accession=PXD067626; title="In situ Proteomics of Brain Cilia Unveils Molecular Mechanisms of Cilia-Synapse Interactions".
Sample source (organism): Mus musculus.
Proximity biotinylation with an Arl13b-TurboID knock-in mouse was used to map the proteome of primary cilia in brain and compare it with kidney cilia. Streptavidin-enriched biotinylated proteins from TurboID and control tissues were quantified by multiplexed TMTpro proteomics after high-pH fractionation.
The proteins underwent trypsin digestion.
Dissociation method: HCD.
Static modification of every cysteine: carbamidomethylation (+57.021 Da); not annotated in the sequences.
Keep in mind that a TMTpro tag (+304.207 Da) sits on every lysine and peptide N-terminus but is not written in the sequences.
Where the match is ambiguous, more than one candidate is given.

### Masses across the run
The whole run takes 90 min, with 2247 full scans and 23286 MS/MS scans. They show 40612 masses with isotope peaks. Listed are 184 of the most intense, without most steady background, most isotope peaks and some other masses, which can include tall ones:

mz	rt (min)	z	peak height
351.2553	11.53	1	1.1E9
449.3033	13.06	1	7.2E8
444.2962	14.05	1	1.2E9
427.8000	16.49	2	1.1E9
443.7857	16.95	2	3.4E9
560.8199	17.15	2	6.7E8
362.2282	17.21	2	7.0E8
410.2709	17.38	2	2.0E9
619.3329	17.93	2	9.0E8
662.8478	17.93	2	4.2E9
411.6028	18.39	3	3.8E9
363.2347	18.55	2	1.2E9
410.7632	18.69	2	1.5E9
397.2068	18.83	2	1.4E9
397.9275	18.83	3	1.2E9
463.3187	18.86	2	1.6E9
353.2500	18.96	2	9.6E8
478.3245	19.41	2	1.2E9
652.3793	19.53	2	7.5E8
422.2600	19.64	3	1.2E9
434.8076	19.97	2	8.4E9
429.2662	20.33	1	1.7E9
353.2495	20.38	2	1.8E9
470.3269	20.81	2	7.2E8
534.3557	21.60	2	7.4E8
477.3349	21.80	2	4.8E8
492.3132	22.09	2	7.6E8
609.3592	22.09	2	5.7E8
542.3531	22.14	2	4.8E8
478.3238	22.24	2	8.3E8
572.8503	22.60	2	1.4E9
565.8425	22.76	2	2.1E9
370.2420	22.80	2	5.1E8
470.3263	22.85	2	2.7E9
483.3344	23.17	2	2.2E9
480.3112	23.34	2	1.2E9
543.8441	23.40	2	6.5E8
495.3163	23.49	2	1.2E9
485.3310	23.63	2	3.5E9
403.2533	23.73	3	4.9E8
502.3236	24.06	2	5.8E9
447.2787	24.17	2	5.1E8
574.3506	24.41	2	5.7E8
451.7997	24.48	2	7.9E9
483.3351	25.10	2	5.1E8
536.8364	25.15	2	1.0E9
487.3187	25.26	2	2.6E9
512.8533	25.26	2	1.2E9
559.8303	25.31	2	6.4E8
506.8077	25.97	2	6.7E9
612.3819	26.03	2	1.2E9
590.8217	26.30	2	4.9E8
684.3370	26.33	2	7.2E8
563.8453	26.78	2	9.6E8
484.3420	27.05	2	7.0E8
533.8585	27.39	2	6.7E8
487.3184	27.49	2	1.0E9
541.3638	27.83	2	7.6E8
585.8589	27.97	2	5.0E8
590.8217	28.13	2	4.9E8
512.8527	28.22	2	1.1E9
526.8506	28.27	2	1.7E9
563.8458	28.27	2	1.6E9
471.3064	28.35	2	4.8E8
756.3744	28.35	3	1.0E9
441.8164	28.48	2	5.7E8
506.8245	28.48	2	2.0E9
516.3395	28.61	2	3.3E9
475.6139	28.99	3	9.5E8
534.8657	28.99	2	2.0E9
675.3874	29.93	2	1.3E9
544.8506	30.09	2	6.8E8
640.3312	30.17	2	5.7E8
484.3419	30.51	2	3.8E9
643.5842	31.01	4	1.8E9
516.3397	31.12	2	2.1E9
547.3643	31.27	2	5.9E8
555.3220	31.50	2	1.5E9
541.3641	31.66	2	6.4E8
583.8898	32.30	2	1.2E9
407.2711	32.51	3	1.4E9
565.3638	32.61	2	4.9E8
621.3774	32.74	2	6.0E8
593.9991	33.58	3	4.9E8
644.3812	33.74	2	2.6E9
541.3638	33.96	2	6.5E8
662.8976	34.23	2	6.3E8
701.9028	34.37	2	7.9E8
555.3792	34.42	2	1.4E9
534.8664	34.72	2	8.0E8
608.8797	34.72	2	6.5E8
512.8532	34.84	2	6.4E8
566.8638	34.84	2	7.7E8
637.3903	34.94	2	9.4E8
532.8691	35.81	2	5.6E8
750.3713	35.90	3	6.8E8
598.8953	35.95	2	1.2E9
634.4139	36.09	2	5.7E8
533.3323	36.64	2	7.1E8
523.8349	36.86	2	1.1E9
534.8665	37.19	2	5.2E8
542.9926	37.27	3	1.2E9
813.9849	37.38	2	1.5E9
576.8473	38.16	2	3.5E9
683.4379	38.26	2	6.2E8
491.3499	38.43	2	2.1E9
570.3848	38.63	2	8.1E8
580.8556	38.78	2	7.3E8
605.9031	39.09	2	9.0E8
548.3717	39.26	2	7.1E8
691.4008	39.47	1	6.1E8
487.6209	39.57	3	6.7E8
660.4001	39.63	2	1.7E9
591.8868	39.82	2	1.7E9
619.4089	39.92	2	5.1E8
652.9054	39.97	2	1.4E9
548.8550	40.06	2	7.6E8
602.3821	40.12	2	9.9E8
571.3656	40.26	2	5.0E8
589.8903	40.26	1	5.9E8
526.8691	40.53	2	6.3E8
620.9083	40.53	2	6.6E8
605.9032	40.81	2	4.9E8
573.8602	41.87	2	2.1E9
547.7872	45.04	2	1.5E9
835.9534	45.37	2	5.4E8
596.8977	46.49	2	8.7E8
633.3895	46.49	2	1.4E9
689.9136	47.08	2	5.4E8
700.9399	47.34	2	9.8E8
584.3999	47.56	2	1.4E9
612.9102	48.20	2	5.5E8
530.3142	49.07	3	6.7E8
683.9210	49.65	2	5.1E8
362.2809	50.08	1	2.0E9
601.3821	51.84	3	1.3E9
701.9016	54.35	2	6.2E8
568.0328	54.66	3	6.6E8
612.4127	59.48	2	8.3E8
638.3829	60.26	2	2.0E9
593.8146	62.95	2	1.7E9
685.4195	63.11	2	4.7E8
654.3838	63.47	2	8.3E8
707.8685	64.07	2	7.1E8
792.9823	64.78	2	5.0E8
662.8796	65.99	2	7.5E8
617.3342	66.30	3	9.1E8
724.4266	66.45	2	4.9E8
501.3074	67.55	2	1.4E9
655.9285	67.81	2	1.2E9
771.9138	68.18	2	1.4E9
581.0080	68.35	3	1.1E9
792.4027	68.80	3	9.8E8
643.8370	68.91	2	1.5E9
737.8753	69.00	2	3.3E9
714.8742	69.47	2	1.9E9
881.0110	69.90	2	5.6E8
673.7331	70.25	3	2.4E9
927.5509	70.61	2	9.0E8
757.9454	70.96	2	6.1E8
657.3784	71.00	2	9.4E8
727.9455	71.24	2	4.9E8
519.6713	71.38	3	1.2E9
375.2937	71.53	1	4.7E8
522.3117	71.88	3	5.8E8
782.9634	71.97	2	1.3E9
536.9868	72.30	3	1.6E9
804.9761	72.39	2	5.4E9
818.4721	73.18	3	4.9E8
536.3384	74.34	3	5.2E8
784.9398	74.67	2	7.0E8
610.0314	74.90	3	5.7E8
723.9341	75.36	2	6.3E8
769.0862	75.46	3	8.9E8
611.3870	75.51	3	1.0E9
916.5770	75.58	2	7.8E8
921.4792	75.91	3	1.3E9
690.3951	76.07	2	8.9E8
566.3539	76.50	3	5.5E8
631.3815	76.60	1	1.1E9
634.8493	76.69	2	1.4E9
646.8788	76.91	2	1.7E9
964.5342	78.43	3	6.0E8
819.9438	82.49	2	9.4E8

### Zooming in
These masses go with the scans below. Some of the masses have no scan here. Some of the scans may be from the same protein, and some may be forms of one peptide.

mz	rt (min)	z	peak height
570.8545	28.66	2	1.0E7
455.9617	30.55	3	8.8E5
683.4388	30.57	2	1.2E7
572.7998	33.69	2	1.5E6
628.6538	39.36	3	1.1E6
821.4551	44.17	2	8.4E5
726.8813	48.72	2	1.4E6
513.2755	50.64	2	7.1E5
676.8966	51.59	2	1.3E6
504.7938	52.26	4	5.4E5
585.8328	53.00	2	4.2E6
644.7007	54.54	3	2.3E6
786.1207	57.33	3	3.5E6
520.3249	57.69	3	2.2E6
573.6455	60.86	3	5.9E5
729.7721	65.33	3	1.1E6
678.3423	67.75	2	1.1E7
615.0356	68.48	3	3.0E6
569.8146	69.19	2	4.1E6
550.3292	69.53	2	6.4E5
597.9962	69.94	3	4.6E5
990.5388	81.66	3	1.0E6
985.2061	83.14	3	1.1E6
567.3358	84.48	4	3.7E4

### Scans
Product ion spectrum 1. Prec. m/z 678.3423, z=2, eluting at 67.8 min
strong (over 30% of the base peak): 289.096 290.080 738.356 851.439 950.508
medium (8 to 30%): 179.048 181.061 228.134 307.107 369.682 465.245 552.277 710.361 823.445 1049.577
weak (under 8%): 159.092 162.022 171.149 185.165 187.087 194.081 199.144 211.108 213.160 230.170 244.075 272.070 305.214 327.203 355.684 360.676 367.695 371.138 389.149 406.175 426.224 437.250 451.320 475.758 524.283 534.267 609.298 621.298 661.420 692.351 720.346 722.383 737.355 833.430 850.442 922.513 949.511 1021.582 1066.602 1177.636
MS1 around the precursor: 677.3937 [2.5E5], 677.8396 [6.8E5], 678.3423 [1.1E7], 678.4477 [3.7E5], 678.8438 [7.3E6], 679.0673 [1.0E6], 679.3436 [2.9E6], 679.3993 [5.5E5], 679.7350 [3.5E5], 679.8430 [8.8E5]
Annotation: 179.048 y1, 307.107 y2, 406.175 y3, 465.245 b1, 552.277 b2, 738.356 b3, 851.439 b4, 950.508 b5, 1049.577 b6, 1177.636 b7, 289.096 y2-H2O, 290.080 y2-NH3, 389.149 y3-NH3, 534.267 b2-H2O, 720.346 b3-H2O, 833.430 b4-H2O, 437.250 a1, 524.283 a2, 710.361 a3, 823.445 a4, 922.513 a5, 1021.582 a6, 171.149 VV-CO internal, 185.165 LV-CO internal, 199.144 VV internal, 213.160 LV internal, 228.134 VQ internal, 327.203 VVQ internal, 159.092 immonium W, 305.214 cleaved tag
Best match: CSWLVVQC (0.99)
From: Farnesyl pyrophosphate synthase (Fdps, Q920E5)

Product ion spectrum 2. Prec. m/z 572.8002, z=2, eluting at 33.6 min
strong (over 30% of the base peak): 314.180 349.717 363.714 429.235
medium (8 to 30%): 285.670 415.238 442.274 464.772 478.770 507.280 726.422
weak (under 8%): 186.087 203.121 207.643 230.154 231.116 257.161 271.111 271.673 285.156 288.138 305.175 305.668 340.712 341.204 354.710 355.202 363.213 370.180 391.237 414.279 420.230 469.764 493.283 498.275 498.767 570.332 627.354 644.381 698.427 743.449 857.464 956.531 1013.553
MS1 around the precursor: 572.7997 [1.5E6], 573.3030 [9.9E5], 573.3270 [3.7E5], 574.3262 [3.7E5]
Annotation: none made
Best match: none found

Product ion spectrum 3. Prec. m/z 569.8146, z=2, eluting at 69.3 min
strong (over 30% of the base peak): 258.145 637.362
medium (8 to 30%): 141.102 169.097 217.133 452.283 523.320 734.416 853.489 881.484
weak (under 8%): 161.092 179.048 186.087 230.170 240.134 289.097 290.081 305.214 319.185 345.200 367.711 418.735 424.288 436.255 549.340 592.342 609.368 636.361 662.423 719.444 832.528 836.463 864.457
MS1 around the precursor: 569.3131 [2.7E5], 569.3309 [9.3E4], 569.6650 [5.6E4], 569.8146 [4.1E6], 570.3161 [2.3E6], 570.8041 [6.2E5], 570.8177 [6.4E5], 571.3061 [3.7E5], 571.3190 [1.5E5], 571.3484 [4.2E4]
Annotation: 161.092 y2, 258.145 y3, 452.283 b1, 523.320 b2, 637.362 b3, 734.416 b4, 881.484 b5, 240.134 y3-H2O, 864.457 b5-NH3, 424.288 a1, 609.368 a3, 853.489 a5, 141.102 PA-CO internal, 169.097 PA internal, 186.087 AN internal, 305.214 cleaved tag
Best match: FANPFPAA (0.99)
From: Propionyl-CoA carboxylase beta chain, mitochondrial (Pccb, Q99MN9)

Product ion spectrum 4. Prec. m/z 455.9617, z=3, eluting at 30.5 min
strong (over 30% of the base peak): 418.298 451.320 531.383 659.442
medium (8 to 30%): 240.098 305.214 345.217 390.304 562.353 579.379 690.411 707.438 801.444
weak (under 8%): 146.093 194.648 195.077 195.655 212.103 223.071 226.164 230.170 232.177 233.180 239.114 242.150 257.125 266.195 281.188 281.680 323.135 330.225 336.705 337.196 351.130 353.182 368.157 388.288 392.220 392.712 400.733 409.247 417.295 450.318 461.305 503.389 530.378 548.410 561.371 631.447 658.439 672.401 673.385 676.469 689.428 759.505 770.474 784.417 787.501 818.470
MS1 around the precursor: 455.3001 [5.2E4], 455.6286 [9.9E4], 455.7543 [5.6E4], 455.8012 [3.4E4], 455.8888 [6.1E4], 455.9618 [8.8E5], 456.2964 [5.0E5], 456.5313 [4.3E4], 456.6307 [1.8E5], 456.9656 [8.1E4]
Annotation: 451.320 y1, 226.164 y1(2+), 579.379 y3, 707.438 y5, 418.298 b1, 531.383 b2, 659.442 b3, 787.501 b5, 561.371 y3-H2O, 562.353 y3-NH3, 281.680 y3-NH3(2+), 690.411 y5-NH3, 818.470 y6-NH3, 770.474 b5-NH3, 390.304 a1, 503.389 a2, 631.447 a3, 759.505 a5, 242.150 LQ internal, 257.125 QAG internal, 305.214 cleaved tag
Best match: LLQAGGAK (0.95)
From: DNA topoisomerase 2-binding protein 1 (Topbp1, Q6ZQF0)

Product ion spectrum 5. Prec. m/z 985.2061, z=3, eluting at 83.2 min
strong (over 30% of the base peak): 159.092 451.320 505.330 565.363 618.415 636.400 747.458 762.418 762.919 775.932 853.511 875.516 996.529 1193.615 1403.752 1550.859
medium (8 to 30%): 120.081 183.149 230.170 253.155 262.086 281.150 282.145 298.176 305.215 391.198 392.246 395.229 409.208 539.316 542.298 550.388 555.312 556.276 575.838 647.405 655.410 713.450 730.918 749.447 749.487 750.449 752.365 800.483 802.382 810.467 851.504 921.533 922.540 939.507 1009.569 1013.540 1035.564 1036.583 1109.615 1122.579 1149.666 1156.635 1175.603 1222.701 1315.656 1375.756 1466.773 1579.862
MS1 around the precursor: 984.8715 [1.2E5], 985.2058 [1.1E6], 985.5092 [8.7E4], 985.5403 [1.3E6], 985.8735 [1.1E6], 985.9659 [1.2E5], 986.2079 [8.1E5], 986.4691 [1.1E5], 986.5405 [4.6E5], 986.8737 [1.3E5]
Annotation: 451.320 y1, 565.363 y2, 636.400 y3, 749.487 y4, 1009.569 y6, 1156.635 y7, 1550.859 y11, 775.932 y11(2+), 392.246 b1, 505.330 b2, 618.415 b3, 747.458 b4, 875.516 b5, 1122.579 b7, 1193.615 b8, 1403.752 b10, 1175.603 b8-H2O, 1375.756 a10, 282.145 PPS internal, 298.176 PSI internal, 395.229 LPPS internal, 542.298 PPSIF internal, 120.081 immonium F, 305.215 cleaved tag
Best match: SLIEQCSAPLPPSIFMELANK (0.99)
From: Farnesyl pyrophosphate synthase (Fdps, Q920E5)

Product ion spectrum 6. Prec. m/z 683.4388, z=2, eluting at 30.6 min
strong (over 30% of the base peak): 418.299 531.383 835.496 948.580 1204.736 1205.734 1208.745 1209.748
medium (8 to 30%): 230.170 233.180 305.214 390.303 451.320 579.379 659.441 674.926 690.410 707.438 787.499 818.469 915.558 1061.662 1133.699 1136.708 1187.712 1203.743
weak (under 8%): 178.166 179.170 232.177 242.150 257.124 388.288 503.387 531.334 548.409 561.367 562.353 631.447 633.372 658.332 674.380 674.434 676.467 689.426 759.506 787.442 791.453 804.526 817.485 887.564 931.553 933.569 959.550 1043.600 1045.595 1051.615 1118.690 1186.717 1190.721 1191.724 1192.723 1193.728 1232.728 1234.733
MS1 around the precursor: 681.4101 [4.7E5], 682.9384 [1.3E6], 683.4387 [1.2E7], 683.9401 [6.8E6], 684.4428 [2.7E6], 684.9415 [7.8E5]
The same neutral mass as scan 4, in a different charge state and at about the same time. Recurring here: scan 4's b1, b2, b3, b5, y1, y3 and y5.
Annotation: 451.320 y1, 579.379 y3, 707.438 y5, 835.496 y6, 948.580 y7, 418.299 b1, 531.383 b2, 659.441 b3, 787.499 b5, 915.558 b7, 561.367 y3-H2O, 562.353 y3-NH3, 690.410 y5-NH3, 818.469 y6-NH3, 931.553 y7-NH3, 390.303 a1, 503.387 a2, 631.447 a3, 759.506 a5, 887.564 a7, 674.434 parent-H2O(2+), 674.926 parent-NH3(2+), 242.150 LQ internal, 257.124 QAG internal, 305.214 cleaved tag
Best match: LLQAGGAK (0.90)
From: DNA topoisomerase 2-binding protein 1 (Topbp1, Q6ZQF0)

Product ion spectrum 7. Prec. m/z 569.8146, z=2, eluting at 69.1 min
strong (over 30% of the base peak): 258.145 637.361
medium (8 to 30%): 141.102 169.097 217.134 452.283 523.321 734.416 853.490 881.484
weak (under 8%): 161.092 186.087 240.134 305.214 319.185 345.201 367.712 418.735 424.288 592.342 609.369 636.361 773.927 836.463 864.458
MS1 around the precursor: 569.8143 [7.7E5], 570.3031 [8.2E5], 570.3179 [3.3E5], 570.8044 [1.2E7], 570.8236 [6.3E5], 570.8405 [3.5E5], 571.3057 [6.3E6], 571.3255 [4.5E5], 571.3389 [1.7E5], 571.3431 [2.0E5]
The same precursor as scan 3 and at about the same time. The peaks in common include that scan's b1, b2, b3, b4, b5, y2 and y3.
Annotation: 161.092 y2, 258.145 y3, 452.283 b1, 523.321 b2, 637.361 b3, 734.416 b4, 881.484 b5, 240.134 y3-H2O, 864.458 b5-NH3, 424.288 a1, 609.369 a3, 853.490 a5, 141.102 PA-CO internal, 169.097 PA internal, 186.087 AN internal, 305.214 cleaved tag
Best match: FANPFPAA (0.99)
From: Propionyl-CoA carboxylase beta chain, mitochondrial (Pccb, Q99MN9)

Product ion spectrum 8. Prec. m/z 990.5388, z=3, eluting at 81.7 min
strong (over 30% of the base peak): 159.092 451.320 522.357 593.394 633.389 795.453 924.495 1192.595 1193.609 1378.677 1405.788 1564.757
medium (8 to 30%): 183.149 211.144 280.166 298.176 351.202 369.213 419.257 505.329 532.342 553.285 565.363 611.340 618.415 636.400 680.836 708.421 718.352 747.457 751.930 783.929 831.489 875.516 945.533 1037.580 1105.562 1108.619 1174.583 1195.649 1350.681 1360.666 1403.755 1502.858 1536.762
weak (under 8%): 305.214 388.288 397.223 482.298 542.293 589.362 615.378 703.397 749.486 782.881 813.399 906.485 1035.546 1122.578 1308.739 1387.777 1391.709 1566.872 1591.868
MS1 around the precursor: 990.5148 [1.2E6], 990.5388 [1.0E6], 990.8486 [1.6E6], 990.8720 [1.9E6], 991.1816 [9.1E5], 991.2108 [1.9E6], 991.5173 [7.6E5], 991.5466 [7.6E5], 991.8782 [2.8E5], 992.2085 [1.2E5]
Relative to scan 5, this peptide measures about 16.00 Da heavier. The peaks in common include that scan's b5, b7, b8, b10, y1, y2, y3 and y4. Shifted by that mass, divided by the ion's charge: scan 5's y11(2+) to 783.929.
Annotation: 451.320 y1, 565.363 y2, 636.400 y3, 749.486 y4, 783.929 y11(2+), 505.329 b2, 618.415 b3, 747.457 b4, 875.516 b5, 1035.546 b6, 1122.578 b7, 1193.609 b8, 1403.755 b10, 1502.858 y11-CH4SO, 751.930 y11-CH4SO(2+), 280.166 PSI-H2O internal, 298.176 PSI internal, 369.213 SAPL internal, 305.214 cleaved tag
Best match: SLIEQCSAPLPPSIFM[+15.9949]ELANK (0.99)
From: Farnesyl pyrophosphate synthase (Fdps, Q920E5)

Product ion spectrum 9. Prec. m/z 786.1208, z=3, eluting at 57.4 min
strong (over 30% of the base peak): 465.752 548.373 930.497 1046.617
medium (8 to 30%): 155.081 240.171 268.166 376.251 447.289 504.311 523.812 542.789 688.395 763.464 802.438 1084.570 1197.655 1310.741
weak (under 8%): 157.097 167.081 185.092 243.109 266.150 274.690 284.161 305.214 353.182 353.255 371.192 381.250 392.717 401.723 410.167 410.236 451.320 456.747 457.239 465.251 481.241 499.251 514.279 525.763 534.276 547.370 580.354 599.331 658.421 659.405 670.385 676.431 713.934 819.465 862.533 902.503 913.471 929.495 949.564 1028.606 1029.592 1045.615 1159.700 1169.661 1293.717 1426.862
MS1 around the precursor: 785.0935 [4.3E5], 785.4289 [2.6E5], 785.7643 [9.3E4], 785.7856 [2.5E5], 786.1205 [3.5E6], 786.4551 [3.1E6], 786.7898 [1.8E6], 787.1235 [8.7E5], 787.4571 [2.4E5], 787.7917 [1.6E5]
Annotation: 451.320 y1, 548.373 y2, 274.690 y2(2+), 676.431 y3, 763.464 y4, 862.533 y5, 949.564 y6, 1046.617 y7, 523.812 y7(2+), 1159.700 y8, 580.354 y8(2+), 1426.862 y11, 713.934 y11(2+), 376.251 b1, 447.289 b2, 504.311 b3, 688.395 b5, 802.438 b6, 930.497 b7, 1084.570 b9, 1197.655 b10, 1310.741 b11, 658.421 y3-H2O, 659.405 y3-NH3, 1028.606 y7-H2O, 1029.592 y7-NH3, 670.385 b5-H2O, 913.471 b7-NH3, 1293.717 b11-NH3, 902.503 a7, 1169.661 a10, 155.081 GP internal, 157.097 PS-CO internal, 167.081 PS-H2O internal, 185.092 PS internal, 243.109 NQ internal, 266.150 PSV-H2O internal, 268.166 PGL internal, 284.161 PSV internal, 371.192 PSVS internal, 381.250 PGLL internal, 499.251 PSVSQ internal, 305.214 cleaved tag
Best match: AAGPSNQPGLLPSVSQPK (0.99)
From: AP2-associated protein kinase 1 (Aak1, Q3UHJ0)

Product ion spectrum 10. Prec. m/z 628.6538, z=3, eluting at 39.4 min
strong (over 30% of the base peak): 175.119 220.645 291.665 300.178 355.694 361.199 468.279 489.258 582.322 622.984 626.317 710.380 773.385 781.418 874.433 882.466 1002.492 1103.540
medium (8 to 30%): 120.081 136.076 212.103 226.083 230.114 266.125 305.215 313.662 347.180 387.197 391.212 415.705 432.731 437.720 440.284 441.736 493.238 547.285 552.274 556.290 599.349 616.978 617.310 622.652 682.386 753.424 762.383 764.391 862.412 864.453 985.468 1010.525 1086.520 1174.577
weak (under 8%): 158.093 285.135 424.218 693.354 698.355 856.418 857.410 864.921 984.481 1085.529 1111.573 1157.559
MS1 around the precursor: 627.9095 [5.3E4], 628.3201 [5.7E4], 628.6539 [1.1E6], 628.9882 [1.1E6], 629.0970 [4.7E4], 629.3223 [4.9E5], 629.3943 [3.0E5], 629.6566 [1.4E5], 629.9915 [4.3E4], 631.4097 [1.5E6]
Annotation: 175.119 y1, 361.199 y2, 489.258 y3, 626.317 y4, 313.662 y4(2+), 773.385 y5, 387.197 y5(2+), 874.433 y6, 437.720 y6(2+), 1002.492 y7, 1103.540 y8, 552.274 y8(2+), 1174.577 y9, 468.279 b1, 582.322 b2, 710.380 b3, 781.418 b4, 882.466 b5, 1010.525 b6, 1111.573 b7, 698.355 b9(2+), 762.383 b10(2+), 158.093 y1-NH3, 856.418 y6-H2O, 857.410 y6-NH3, 984.481 y7-H2O, 985.468 y7-NH3, 493.238 y7-NH3(2+), 1085.529 y8-H2O, 1086.520 y8-NH3, 1157.559 y9-NH3, 693.354 b3-NH3, 764.391 b4-NH3, 864.453 b5-H2O, 440.284 a1, 682.386 a3, 753.424 a4, 622.652 parent-H2O(3+), 622.984 parent-NH3(3+), 212.103 TQ-H2O internal, 230.114 TQ internal, 266.125 HQ internal, 285.135 FH internal, 120.081 immonium F, 136.076 immonium Y, 305.215 cleaved tag
Best match: YNQATQTFHQWR (0.99)
From: Protein enabled homolog (Enah, Q03173)

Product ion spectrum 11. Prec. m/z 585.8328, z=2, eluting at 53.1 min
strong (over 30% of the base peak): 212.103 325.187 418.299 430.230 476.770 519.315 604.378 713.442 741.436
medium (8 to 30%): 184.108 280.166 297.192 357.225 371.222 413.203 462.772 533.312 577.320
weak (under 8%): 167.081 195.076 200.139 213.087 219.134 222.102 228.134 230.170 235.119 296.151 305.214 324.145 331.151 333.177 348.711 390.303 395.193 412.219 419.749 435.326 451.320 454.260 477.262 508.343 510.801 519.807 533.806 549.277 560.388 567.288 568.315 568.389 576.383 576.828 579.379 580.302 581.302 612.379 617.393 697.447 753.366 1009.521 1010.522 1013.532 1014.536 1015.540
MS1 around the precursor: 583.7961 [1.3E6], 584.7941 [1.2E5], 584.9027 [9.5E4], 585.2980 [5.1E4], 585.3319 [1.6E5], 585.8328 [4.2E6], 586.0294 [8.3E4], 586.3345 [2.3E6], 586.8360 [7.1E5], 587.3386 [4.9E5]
Annotation: 219.134 y2, 333.177 y3, 430.230 y4, 567.288 y5, 753.366 y6, 418.299 b1, 604.378 b2, 741.436 b3, 419.749 b4(2+), 476.770 b5(2+), 533.312 b6(2+), 412.219 y4-H2O, 413.203 y4-NH3, 549.277 y5-H2O, 390.303 a1, 576.383 a2, 713.442 a3, 576.828 parent-H2O(2+), 577.320 parent-NH3(2+), 184.108 PN-CO internal, 200.139 NI-CO internal, 212.103 PN internal, 228.134 NI internal, 235.119 HP internal, 296.151 WH-CO internal, 324.145 WH internal, 325.187 PNI internal, 305.214 cleaved tag
Best match: IWHPNIS (0.50); alternatively LWHPNIS (0.50)
The I/L forms fit the peaks equally well.
From: Ubiquitin-conjugating enzyme E2 K (Ube2k, P61087) (or a close relative)

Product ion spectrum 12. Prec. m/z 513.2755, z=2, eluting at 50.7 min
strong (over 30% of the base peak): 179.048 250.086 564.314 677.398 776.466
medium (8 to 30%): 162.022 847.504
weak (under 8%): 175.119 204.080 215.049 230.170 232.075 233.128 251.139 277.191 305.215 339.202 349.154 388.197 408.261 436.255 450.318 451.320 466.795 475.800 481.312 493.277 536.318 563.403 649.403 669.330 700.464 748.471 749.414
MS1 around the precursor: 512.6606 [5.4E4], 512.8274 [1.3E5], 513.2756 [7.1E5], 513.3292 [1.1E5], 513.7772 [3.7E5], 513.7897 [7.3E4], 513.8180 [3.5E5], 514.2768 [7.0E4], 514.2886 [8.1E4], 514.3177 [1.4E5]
Annotation: 179.048 y1, 250.086 y2, 349.154 y3, 436.255 b1, 677.398 b4, 776.466 b5, 847.504 b6, 232.075 y2-H2O, 408.261 a1, 649.403 a4, 748.471 a5, 305.215 cleaved tag
Best match: MVAAVAC (0.90)
From: Methylcrotonoyl-CoA carboxylase beta chain, mitochondrial (Mccc2, Q3ULD5)

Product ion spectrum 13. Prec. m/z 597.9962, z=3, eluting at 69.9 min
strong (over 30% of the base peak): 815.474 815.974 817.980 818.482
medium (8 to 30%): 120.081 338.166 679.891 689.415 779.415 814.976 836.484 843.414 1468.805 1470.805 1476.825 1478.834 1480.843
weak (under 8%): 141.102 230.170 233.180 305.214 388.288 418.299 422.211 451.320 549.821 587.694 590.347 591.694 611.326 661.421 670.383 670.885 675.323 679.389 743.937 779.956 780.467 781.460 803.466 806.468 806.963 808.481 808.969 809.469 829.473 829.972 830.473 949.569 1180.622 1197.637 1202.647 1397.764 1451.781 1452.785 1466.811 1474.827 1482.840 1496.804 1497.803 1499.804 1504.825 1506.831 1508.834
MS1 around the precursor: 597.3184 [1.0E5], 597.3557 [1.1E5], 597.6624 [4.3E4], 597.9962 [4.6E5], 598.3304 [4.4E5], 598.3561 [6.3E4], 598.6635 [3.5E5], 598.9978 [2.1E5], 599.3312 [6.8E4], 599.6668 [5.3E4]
Annotation: 675.323 y6, 338.166 y6(2+), 843.414 y8, 422.211 y8(2+), 590.347 b3, 689.415 b4, 836.484 b5, 949.569 b6, 611.326 y6-CH4SO, 779.415 y8-CH4SO, 661.421 a4, 120.081 immonium F, 305.214 cleaved tag
Best match: DLGVFIPAPM[+15.9949]AQGR (0.90)
From: Eukaryotic translation initiation factor 4 gamma 2 (Eif4g2, Q62448)

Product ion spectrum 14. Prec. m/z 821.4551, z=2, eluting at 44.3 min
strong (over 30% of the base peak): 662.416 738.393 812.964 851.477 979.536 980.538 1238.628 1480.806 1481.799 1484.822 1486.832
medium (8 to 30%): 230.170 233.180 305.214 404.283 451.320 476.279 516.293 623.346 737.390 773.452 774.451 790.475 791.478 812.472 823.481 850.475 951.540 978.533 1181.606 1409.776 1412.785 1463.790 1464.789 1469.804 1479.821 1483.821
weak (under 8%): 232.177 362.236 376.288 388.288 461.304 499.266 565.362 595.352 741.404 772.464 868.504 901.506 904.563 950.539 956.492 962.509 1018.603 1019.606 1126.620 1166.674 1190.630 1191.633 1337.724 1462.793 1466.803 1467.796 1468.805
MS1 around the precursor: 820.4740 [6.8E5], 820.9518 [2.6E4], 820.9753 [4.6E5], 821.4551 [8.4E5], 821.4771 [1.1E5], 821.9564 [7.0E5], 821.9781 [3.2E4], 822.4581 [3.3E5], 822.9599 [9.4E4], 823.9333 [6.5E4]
Annotation: 516.293 y4, 741.404 y7, 956.492 y10, 1181.606 y13, 1238.628 y14, 404.283 b1, 461.304 b2, 901.506 b8, 1126.620 b11, 1467.796 b14, 499.266 y4-NH3, 376.288 a1, 305.214 cleaved tag, 1468.805 b14 13C, 1469.804 b14 13C2
Best match: VGPGAGASPGAPPFR (0.90)
From: Gem-associated protein 5 (Gemin5, E9PUU4)

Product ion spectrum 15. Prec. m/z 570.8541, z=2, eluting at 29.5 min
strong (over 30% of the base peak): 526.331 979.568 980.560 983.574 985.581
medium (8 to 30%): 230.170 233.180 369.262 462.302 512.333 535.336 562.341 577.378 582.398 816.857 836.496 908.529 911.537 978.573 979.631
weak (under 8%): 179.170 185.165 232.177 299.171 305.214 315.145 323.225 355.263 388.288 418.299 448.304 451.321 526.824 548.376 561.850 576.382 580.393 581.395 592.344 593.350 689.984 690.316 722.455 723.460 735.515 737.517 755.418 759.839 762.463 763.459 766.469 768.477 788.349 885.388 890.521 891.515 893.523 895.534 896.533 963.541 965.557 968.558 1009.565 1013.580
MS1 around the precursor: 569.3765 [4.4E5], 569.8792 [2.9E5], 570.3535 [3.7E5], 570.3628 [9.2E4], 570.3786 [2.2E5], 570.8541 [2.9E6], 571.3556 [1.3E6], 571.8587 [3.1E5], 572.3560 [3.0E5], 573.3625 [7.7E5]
Annotation: none made
Best match: no peptide assigned

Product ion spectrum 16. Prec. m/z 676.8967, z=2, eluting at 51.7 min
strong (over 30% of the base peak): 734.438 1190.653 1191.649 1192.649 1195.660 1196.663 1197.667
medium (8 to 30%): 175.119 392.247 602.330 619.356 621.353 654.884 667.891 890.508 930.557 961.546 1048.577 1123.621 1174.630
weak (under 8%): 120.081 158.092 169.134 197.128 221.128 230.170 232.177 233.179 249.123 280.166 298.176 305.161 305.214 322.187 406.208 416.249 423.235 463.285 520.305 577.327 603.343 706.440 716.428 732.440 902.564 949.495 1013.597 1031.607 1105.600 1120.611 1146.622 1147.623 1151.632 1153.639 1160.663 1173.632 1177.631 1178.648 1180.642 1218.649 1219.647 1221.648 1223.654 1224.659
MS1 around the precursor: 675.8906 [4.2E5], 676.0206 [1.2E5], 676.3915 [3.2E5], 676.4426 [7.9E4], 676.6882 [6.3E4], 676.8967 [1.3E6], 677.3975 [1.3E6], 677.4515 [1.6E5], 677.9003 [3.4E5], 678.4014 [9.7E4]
Annotation: 175.119 y1, 322.187 y2, 423.235 y3, 619.356 y5, 732.440 y6, 890.508 y8, 961.546 y9, 392.247 b1, 463.285 b2, 520.305 b3, 621.353 b4, 734.438 b5, 930.557 b7, 1031.607 b8, 158.092 y1-NH3, 305.161 y2-NH3, 406.208 y3-NH3, 602.330 y5-NH3, 603.343 b4-H2O, 716.428 b5-H2O, 1013.597 b8-H2O, 1160.663 b9-H2O, 706.440 a5, 902.564 a7, 667.891 parent-H2O(2+), 280.166 PVT-H2O internal, 298.176 PVT internal, 120.081 immonium F, 305.214 cleaved tag
Best match: SAGTLPVTFR (0.99)
From: Excitatory amino acid transporter 2 (Slc1a2, P43006)

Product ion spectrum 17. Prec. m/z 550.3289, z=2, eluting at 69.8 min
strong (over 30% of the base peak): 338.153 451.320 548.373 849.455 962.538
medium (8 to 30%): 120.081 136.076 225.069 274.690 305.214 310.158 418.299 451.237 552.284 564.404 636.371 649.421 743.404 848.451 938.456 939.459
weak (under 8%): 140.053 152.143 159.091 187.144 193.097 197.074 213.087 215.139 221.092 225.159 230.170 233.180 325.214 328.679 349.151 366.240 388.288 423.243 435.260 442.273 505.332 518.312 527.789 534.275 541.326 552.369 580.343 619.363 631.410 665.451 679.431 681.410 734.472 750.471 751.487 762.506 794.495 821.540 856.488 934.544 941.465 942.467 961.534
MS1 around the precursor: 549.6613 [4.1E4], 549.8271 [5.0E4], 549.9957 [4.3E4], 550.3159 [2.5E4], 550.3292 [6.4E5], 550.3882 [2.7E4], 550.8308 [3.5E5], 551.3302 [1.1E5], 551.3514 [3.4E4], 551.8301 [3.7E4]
Annotation: none made
Best match: none found

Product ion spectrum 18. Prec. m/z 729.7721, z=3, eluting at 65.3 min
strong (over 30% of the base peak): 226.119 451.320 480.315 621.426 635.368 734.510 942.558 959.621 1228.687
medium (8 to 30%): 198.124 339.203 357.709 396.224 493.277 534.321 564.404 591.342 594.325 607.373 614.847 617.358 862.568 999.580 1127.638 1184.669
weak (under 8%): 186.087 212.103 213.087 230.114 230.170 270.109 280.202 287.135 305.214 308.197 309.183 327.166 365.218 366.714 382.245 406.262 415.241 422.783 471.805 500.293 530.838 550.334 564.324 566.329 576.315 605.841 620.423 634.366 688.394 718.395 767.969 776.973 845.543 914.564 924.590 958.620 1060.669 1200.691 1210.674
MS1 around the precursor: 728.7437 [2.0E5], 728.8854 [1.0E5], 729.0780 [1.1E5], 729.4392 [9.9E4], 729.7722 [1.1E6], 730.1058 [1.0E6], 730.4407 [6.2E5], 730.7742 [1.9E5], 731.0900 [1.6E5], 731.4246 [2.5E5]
Annotation: 451.320 y1, 564.404 y2, 621.426 y3, 734.510 y4, 862.568 y5, 959.621 y6, 480.315 y6(2+), 1060.669 y7, 530.838 y7(2+), 776.973 y12(2+), 406.262 b1, 534.321 b2, 635.368 b3, 942.558 b6, 999.580 b7, 1127.638 b8, 1228.687 b9, 845.543 y5-NH3, 471.805 y6-NH3(2+), 767.969 y12-H2O(2+), 617.358 b3-H2O, 1210.674 b9-H2O, 607.373 a3, 914.564 a6, 1200.691 a9, 186.087 GQ internal, 198.124 PQ-CO internal, 212.103 QT-H2O internal, 226.119 PQ internal, 230.114 QT internal, 287.135 GQT internal, 308.197 PPL internal, 327.166 QTP internal, 339.203 PQL internal, 365.218 PPLG internal, 396.224 PLGQ internal, 493.277 PPLGQ internal, 594.325 PPLGQT internal, 305.214 cleaved tag
Best match: TQTPPLGQTPQLGLK (0.99)
From: Eukaryotic translation initiation factor 4 gamma 2 (Eif4g2, Q62448)

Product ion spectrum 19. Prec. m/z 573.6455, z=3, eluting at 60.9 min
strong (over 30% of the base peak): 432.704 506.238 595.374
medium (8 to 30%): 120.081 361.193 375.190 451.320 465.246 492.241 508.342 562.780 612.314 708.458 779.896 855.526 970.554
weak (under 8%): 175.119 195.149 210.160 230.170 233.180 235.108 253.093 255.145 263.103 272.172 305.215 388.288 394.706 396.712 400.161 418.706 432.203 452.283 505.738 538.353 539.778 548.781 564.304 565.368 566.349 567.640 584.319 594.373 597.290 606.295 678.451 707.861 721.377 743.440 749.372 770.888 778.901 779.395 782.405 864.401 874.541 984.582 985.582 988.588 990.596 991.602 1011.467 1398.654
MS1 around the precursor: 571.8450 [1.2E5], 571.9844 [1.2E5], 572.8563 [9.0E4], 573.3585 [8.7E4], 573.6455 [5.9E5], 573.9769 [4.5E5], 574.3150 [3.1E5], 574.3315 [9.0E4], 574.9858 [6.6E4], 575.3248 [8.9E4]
Annotation: 451.320 y1, 508.342 y2, 595.374 y3, 708.458 y4, 855.526 y5, 970.554 y6, 465.246 b1, 612.314 b2, 749.372 b3, 375.190 b3(2+), 864.401 b4, 432.704 b4(2+), 1011.467 b5, 506.238 b5(2+), 562.780 b6(2+), 606.295 b7(2+), 597.290 b7-H2O(2+), 584.319 a2, 721.377 a3, 567.640 parent-H2O(3+), 235.108 DF-CO internal, 253.093 HD internal, 263.103 DF internal, 400.161 FHD internal, 120.081 immonium F, 305.215 cleaved tag
Best match: CFHDFLSGK (0.99)
From: Monofunctional C1-tetrahydrofolate synthase, mitochondrial (Mthfd1l, Q3V3R1)

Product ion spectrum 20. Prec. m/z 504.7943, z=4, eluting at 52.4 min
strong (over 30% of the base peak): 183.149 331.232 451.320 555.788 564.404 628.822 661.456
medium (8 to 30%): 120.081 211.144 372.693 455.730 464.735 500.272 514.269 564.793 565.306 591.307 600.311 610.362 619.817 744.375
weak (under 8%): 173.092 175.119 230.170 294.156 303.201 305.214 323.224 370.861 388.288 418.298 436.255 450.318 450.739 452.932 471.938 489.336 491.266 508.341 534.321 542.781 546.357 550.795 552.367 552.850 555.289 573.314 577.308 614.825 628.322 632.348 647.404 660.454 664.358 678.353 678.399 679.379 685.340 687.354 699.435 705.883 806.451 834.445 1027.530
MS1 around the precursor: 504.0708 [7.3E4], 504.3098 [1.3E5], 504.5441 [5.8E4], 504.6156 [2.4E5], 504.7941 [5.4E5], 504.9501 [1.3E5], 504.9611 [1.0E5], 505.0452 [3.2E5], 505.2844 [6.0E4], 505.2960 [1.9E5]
Annotation: 451.320 y1, 564.404 y2, 661.456 y3, 331.232 y3(2+), 436.255 b1, 573.314 b2, 687.354 b4, 744.375 b5, 372.693 b5(2+), 464.735 b7(2+), 1027.530 b8, 514.269 b8(2+), 564.793 b9(2+), 600.311 b10(2+), 628.822 b11(2+), 678.353 b12(2+), 455.730 b7-H2O(2+), 555.788 b9-H2O(2+), 591.307 b10-H2O(2+), 619.817 b11-H2O(2+), 173.092 TA internal, 183.149 PL-CO internal, 211.144 PL internal, 305.214 cleaved tag
Best match: MHGGGPSVTAGVPLK (0.99)
From: Monofunctional C1-tetrahydrofolate synthase, mitochondrial (Mthfd1l, Q3V3R1)

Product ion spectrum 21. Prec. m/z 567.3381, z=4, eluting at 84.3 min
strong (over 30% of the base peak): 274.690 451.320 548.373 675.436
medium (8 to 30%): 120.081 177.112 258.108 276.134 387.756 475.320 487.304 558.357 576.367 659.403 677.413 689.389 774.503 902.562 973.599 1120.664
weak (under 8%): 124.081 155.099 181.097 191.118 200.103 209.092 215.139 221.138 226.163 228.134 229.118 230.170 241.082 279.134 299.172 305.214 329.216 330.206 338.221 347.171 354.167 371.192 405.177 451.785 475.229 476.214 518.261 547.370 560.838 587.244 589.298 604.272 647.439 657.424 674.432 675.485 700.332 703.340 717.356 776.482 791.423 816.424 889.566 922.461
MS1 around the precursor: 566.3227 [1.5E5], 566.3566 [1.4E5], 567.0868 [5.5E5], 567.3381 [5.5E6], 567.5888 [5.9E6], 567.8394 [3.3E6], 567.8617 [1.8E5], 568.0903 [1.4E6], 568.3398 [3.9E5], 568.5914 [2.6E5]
Annotation: 451.320 y1, 226.163 y1(2+), 548.373 y2, 274.690 y2(2+), 677.413 y3, 776.482 y4, 889.566 y5, 475.320 b2, 576.367 b3, 675.436 b4, 774.503 b5, 902.562 b6, 973.599 b7, 1120.664 b8, 659.403 y3-H2O, 330.206 y3-H2O(2+), 558.357 b3-H2O, 657.424 b4-H2O, 647.439 a4, 200.103 QA internal, 215.139 LT internal, 228.134 VQ internal, 229.118 VE internal, 258.108 QE internal, 276.134 FQ internal, 299.172 VQA internal, 347.171 QAF internal, 371.192 QEL internal, 405.177 FQE internal, 475.229 QAFQ internal, 476.214 AFQE internal, 518.261 FQEL internal, 120.081 immonium F, 305.214 cleaved tag
Best match: GLTVVQAFQELVEPK (0.99)
From: Farnesyl pyrophosphate synthase (Fdps, Q920E5)

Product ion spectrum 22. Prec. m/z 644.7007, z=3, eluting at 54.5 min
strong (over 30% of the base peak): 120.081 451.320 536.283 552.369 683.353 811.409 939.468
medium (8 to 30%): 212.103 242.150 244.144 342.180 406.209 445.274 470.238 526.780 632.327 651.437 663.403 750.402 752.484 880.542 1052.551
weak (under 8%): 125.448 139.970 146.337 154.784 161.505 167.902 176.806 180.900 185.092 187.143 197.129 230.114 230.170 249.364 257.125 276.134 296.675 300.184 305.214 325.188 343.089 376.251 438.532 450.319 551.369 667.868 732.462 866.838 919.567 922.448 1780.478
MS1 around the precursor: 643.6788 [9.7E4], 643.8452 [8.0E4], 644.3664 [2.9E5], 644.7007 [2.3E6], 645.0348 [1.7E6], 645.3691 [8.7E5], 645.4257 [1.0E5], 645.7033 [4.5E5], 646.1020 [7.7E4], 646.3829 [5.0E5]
Annotation: 451.320 y1, 552.369 y2, 651.437 y3, 752.484 y4, 880.542 y5, 376.251 b1, 536.283 b2, 683.353 b3, 811.409 b4, 939.468 b5, 1052.551 b6, 922.448 b5-NH3, 212.103 QT-H2O internal, 230.114 QT internal, 242.150 QI internal, 257.125 QQ internal, 276.134 FQ internal, 120.081 immonium F, 305.214 cleaved tag
Best match: ACFQQIQTVTK (0.99)
From: Excitatory amino acid transporter 2 (Slc1a2, P43006)

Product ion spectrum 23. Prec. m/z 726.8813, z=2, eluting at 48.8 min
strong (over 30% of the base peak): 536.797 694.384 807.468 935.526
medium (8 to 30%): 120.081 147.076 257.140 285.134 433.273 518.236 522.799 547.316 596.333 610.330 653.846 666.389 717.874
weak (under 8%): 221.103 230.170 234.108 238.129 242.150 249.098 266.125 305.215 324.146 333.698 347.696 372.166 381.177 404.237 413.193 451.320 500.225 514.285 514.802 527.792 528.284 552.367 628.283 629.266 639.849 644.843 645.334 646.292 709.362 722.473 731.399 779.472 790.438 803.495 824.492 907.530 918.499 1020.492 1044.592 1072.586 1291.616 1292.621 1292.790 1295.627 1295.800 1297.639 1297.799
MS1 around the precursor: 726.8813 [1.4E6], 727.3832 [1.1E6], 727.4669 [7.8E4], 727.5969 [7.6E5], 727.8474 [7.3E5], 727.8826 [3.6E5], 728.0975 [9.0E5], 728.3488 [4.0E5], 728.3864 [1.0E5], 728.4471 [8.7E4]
Annotation: 147.076 y1, 234.108 y2, 381.177 y3, 518.236 y4, 646.292 y5, 1020.492 y8, 433.273 b1, 547.316 b2, 694.384 b3, 807.468 b4, 935.526 b5, 1072.586 b6, 536.797 b6(2+), 610.330 b7(2+), 653.846 b8(2+), 500.225 y4-H2O, 628.283 y5-H2O, 629.266 y5-NH3, 790.438 b4-NH3, 918.499 b5-NH3, 527.792 b6-H2O(2+), 528.284 b6-NH3(2+), 644.843 b8-H2O(2+), 645.334 b8-NH3(2+), 666.389 a3, 779.472 a4, 907.530 a5, 1044.592 a6, 717.874 parent-H2O(2+), 238.129 QH-CO internal, 242.150 IQ internal, 257.140 HF-CO internal, 266.125 QH internal, 285.134 HF internal, 372.166 HFS internal, 413.193 QHF internal, 120.081 immonium F, 305.215 cleaved tag
Best match: QNFIQHFSQ (0.99)
From: Farnesyl pyrophosphate synthase (Fdps, Q920E5)

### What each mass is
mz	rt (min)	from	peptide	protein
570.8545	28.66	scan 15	not assigned	-
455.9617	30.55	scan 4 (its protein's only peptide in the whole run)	LLQAGGAK	Topbp1 (rests on one peptide)
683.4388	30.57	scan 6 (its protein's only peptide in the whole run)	LLQAGGAK	Topbp1 (rests on one peptide)
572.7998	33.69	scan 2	not assigned	-
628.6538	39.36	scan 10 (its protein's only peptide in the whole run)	YNQATQTFHQWR	Enah (rests on one peptide)
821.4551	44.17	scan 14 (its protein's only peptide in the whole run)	VGPGAGASPGAPPFR	Gemin5 (rests on one peptide)
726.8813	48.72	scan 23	QNFIQHFSQ	Fdps
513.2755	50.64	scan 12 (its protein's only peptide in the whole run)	MVAAVAC	Mccc2 (rests on one peptide)
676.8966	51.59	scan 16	SAGTLPVTFR	Slc1a2
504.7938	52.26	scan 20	MHGGGPSVTAGVPLK	Mthfd1l
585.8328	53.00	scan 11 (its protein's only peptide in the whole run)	IWHPNIS (I or L uncertain)	Ube2k (or a close relative) (rests on one peptide)
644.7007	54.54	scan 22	ACFQQIQTVTK	Slc1a2
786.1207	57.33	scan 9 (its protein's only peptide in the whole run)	AAGPSNQPGLLPSVSQPK	Aak1 (rests on one peptide)
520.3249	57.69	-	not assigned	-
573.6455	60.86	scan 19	CFHDFLSGK	Mthfd1l
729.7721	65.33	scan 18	TQTPPLGQTPQLGLK	Eif4g2
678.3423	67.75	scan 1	CSWLVVQC	Fdps
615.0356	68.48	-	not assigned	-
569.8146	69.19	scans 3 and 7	FANPFPAA	Pccb
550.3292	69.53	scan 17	not assigned	-
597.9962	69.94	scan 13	DLGVFIPAPM[+15.9949]AQGR	Eif4g2
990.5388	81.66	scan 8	SLIEQCSAPLPPSIFM[+15.9949]ELANK	Fdps
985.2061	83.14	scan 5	SLIEQCSAPLPPSIFMELANK	Fdps
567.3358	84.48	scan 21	GLTVVQAFQELVEPK	Fdps

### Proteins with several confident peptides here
- Scans 1, 5, 8, 21 and 23: 4 peptides of Farnesyl pyrophosphate synthase (Fdps, Q920E5). These scans cover residues 15-23, 61-75, 267-274 and 327-347 of its 353 residues.
- Scans 13 and 18: 2 peptides of Eukaryotic translation initiation factor 4 gamma 2 (Eif4g2, Q62448). These scans cover residues 333-346 and 505-519 of its 906 residues.
- Scans 16 and 22: 2 peptides of Excitatory amino acid transporter 2 (Slc1a2, P43006). These scans cover residues 183-193 and 363-372 of its 572 residues.
- Scans 19 and 20: 2 peptides of Monofunctional C1-tetrahydrofolate synthase, mitochondrial (Mthfd1l, Q3V3R1). These scans cover residues 290-298 and 748-762 of its 977 residues.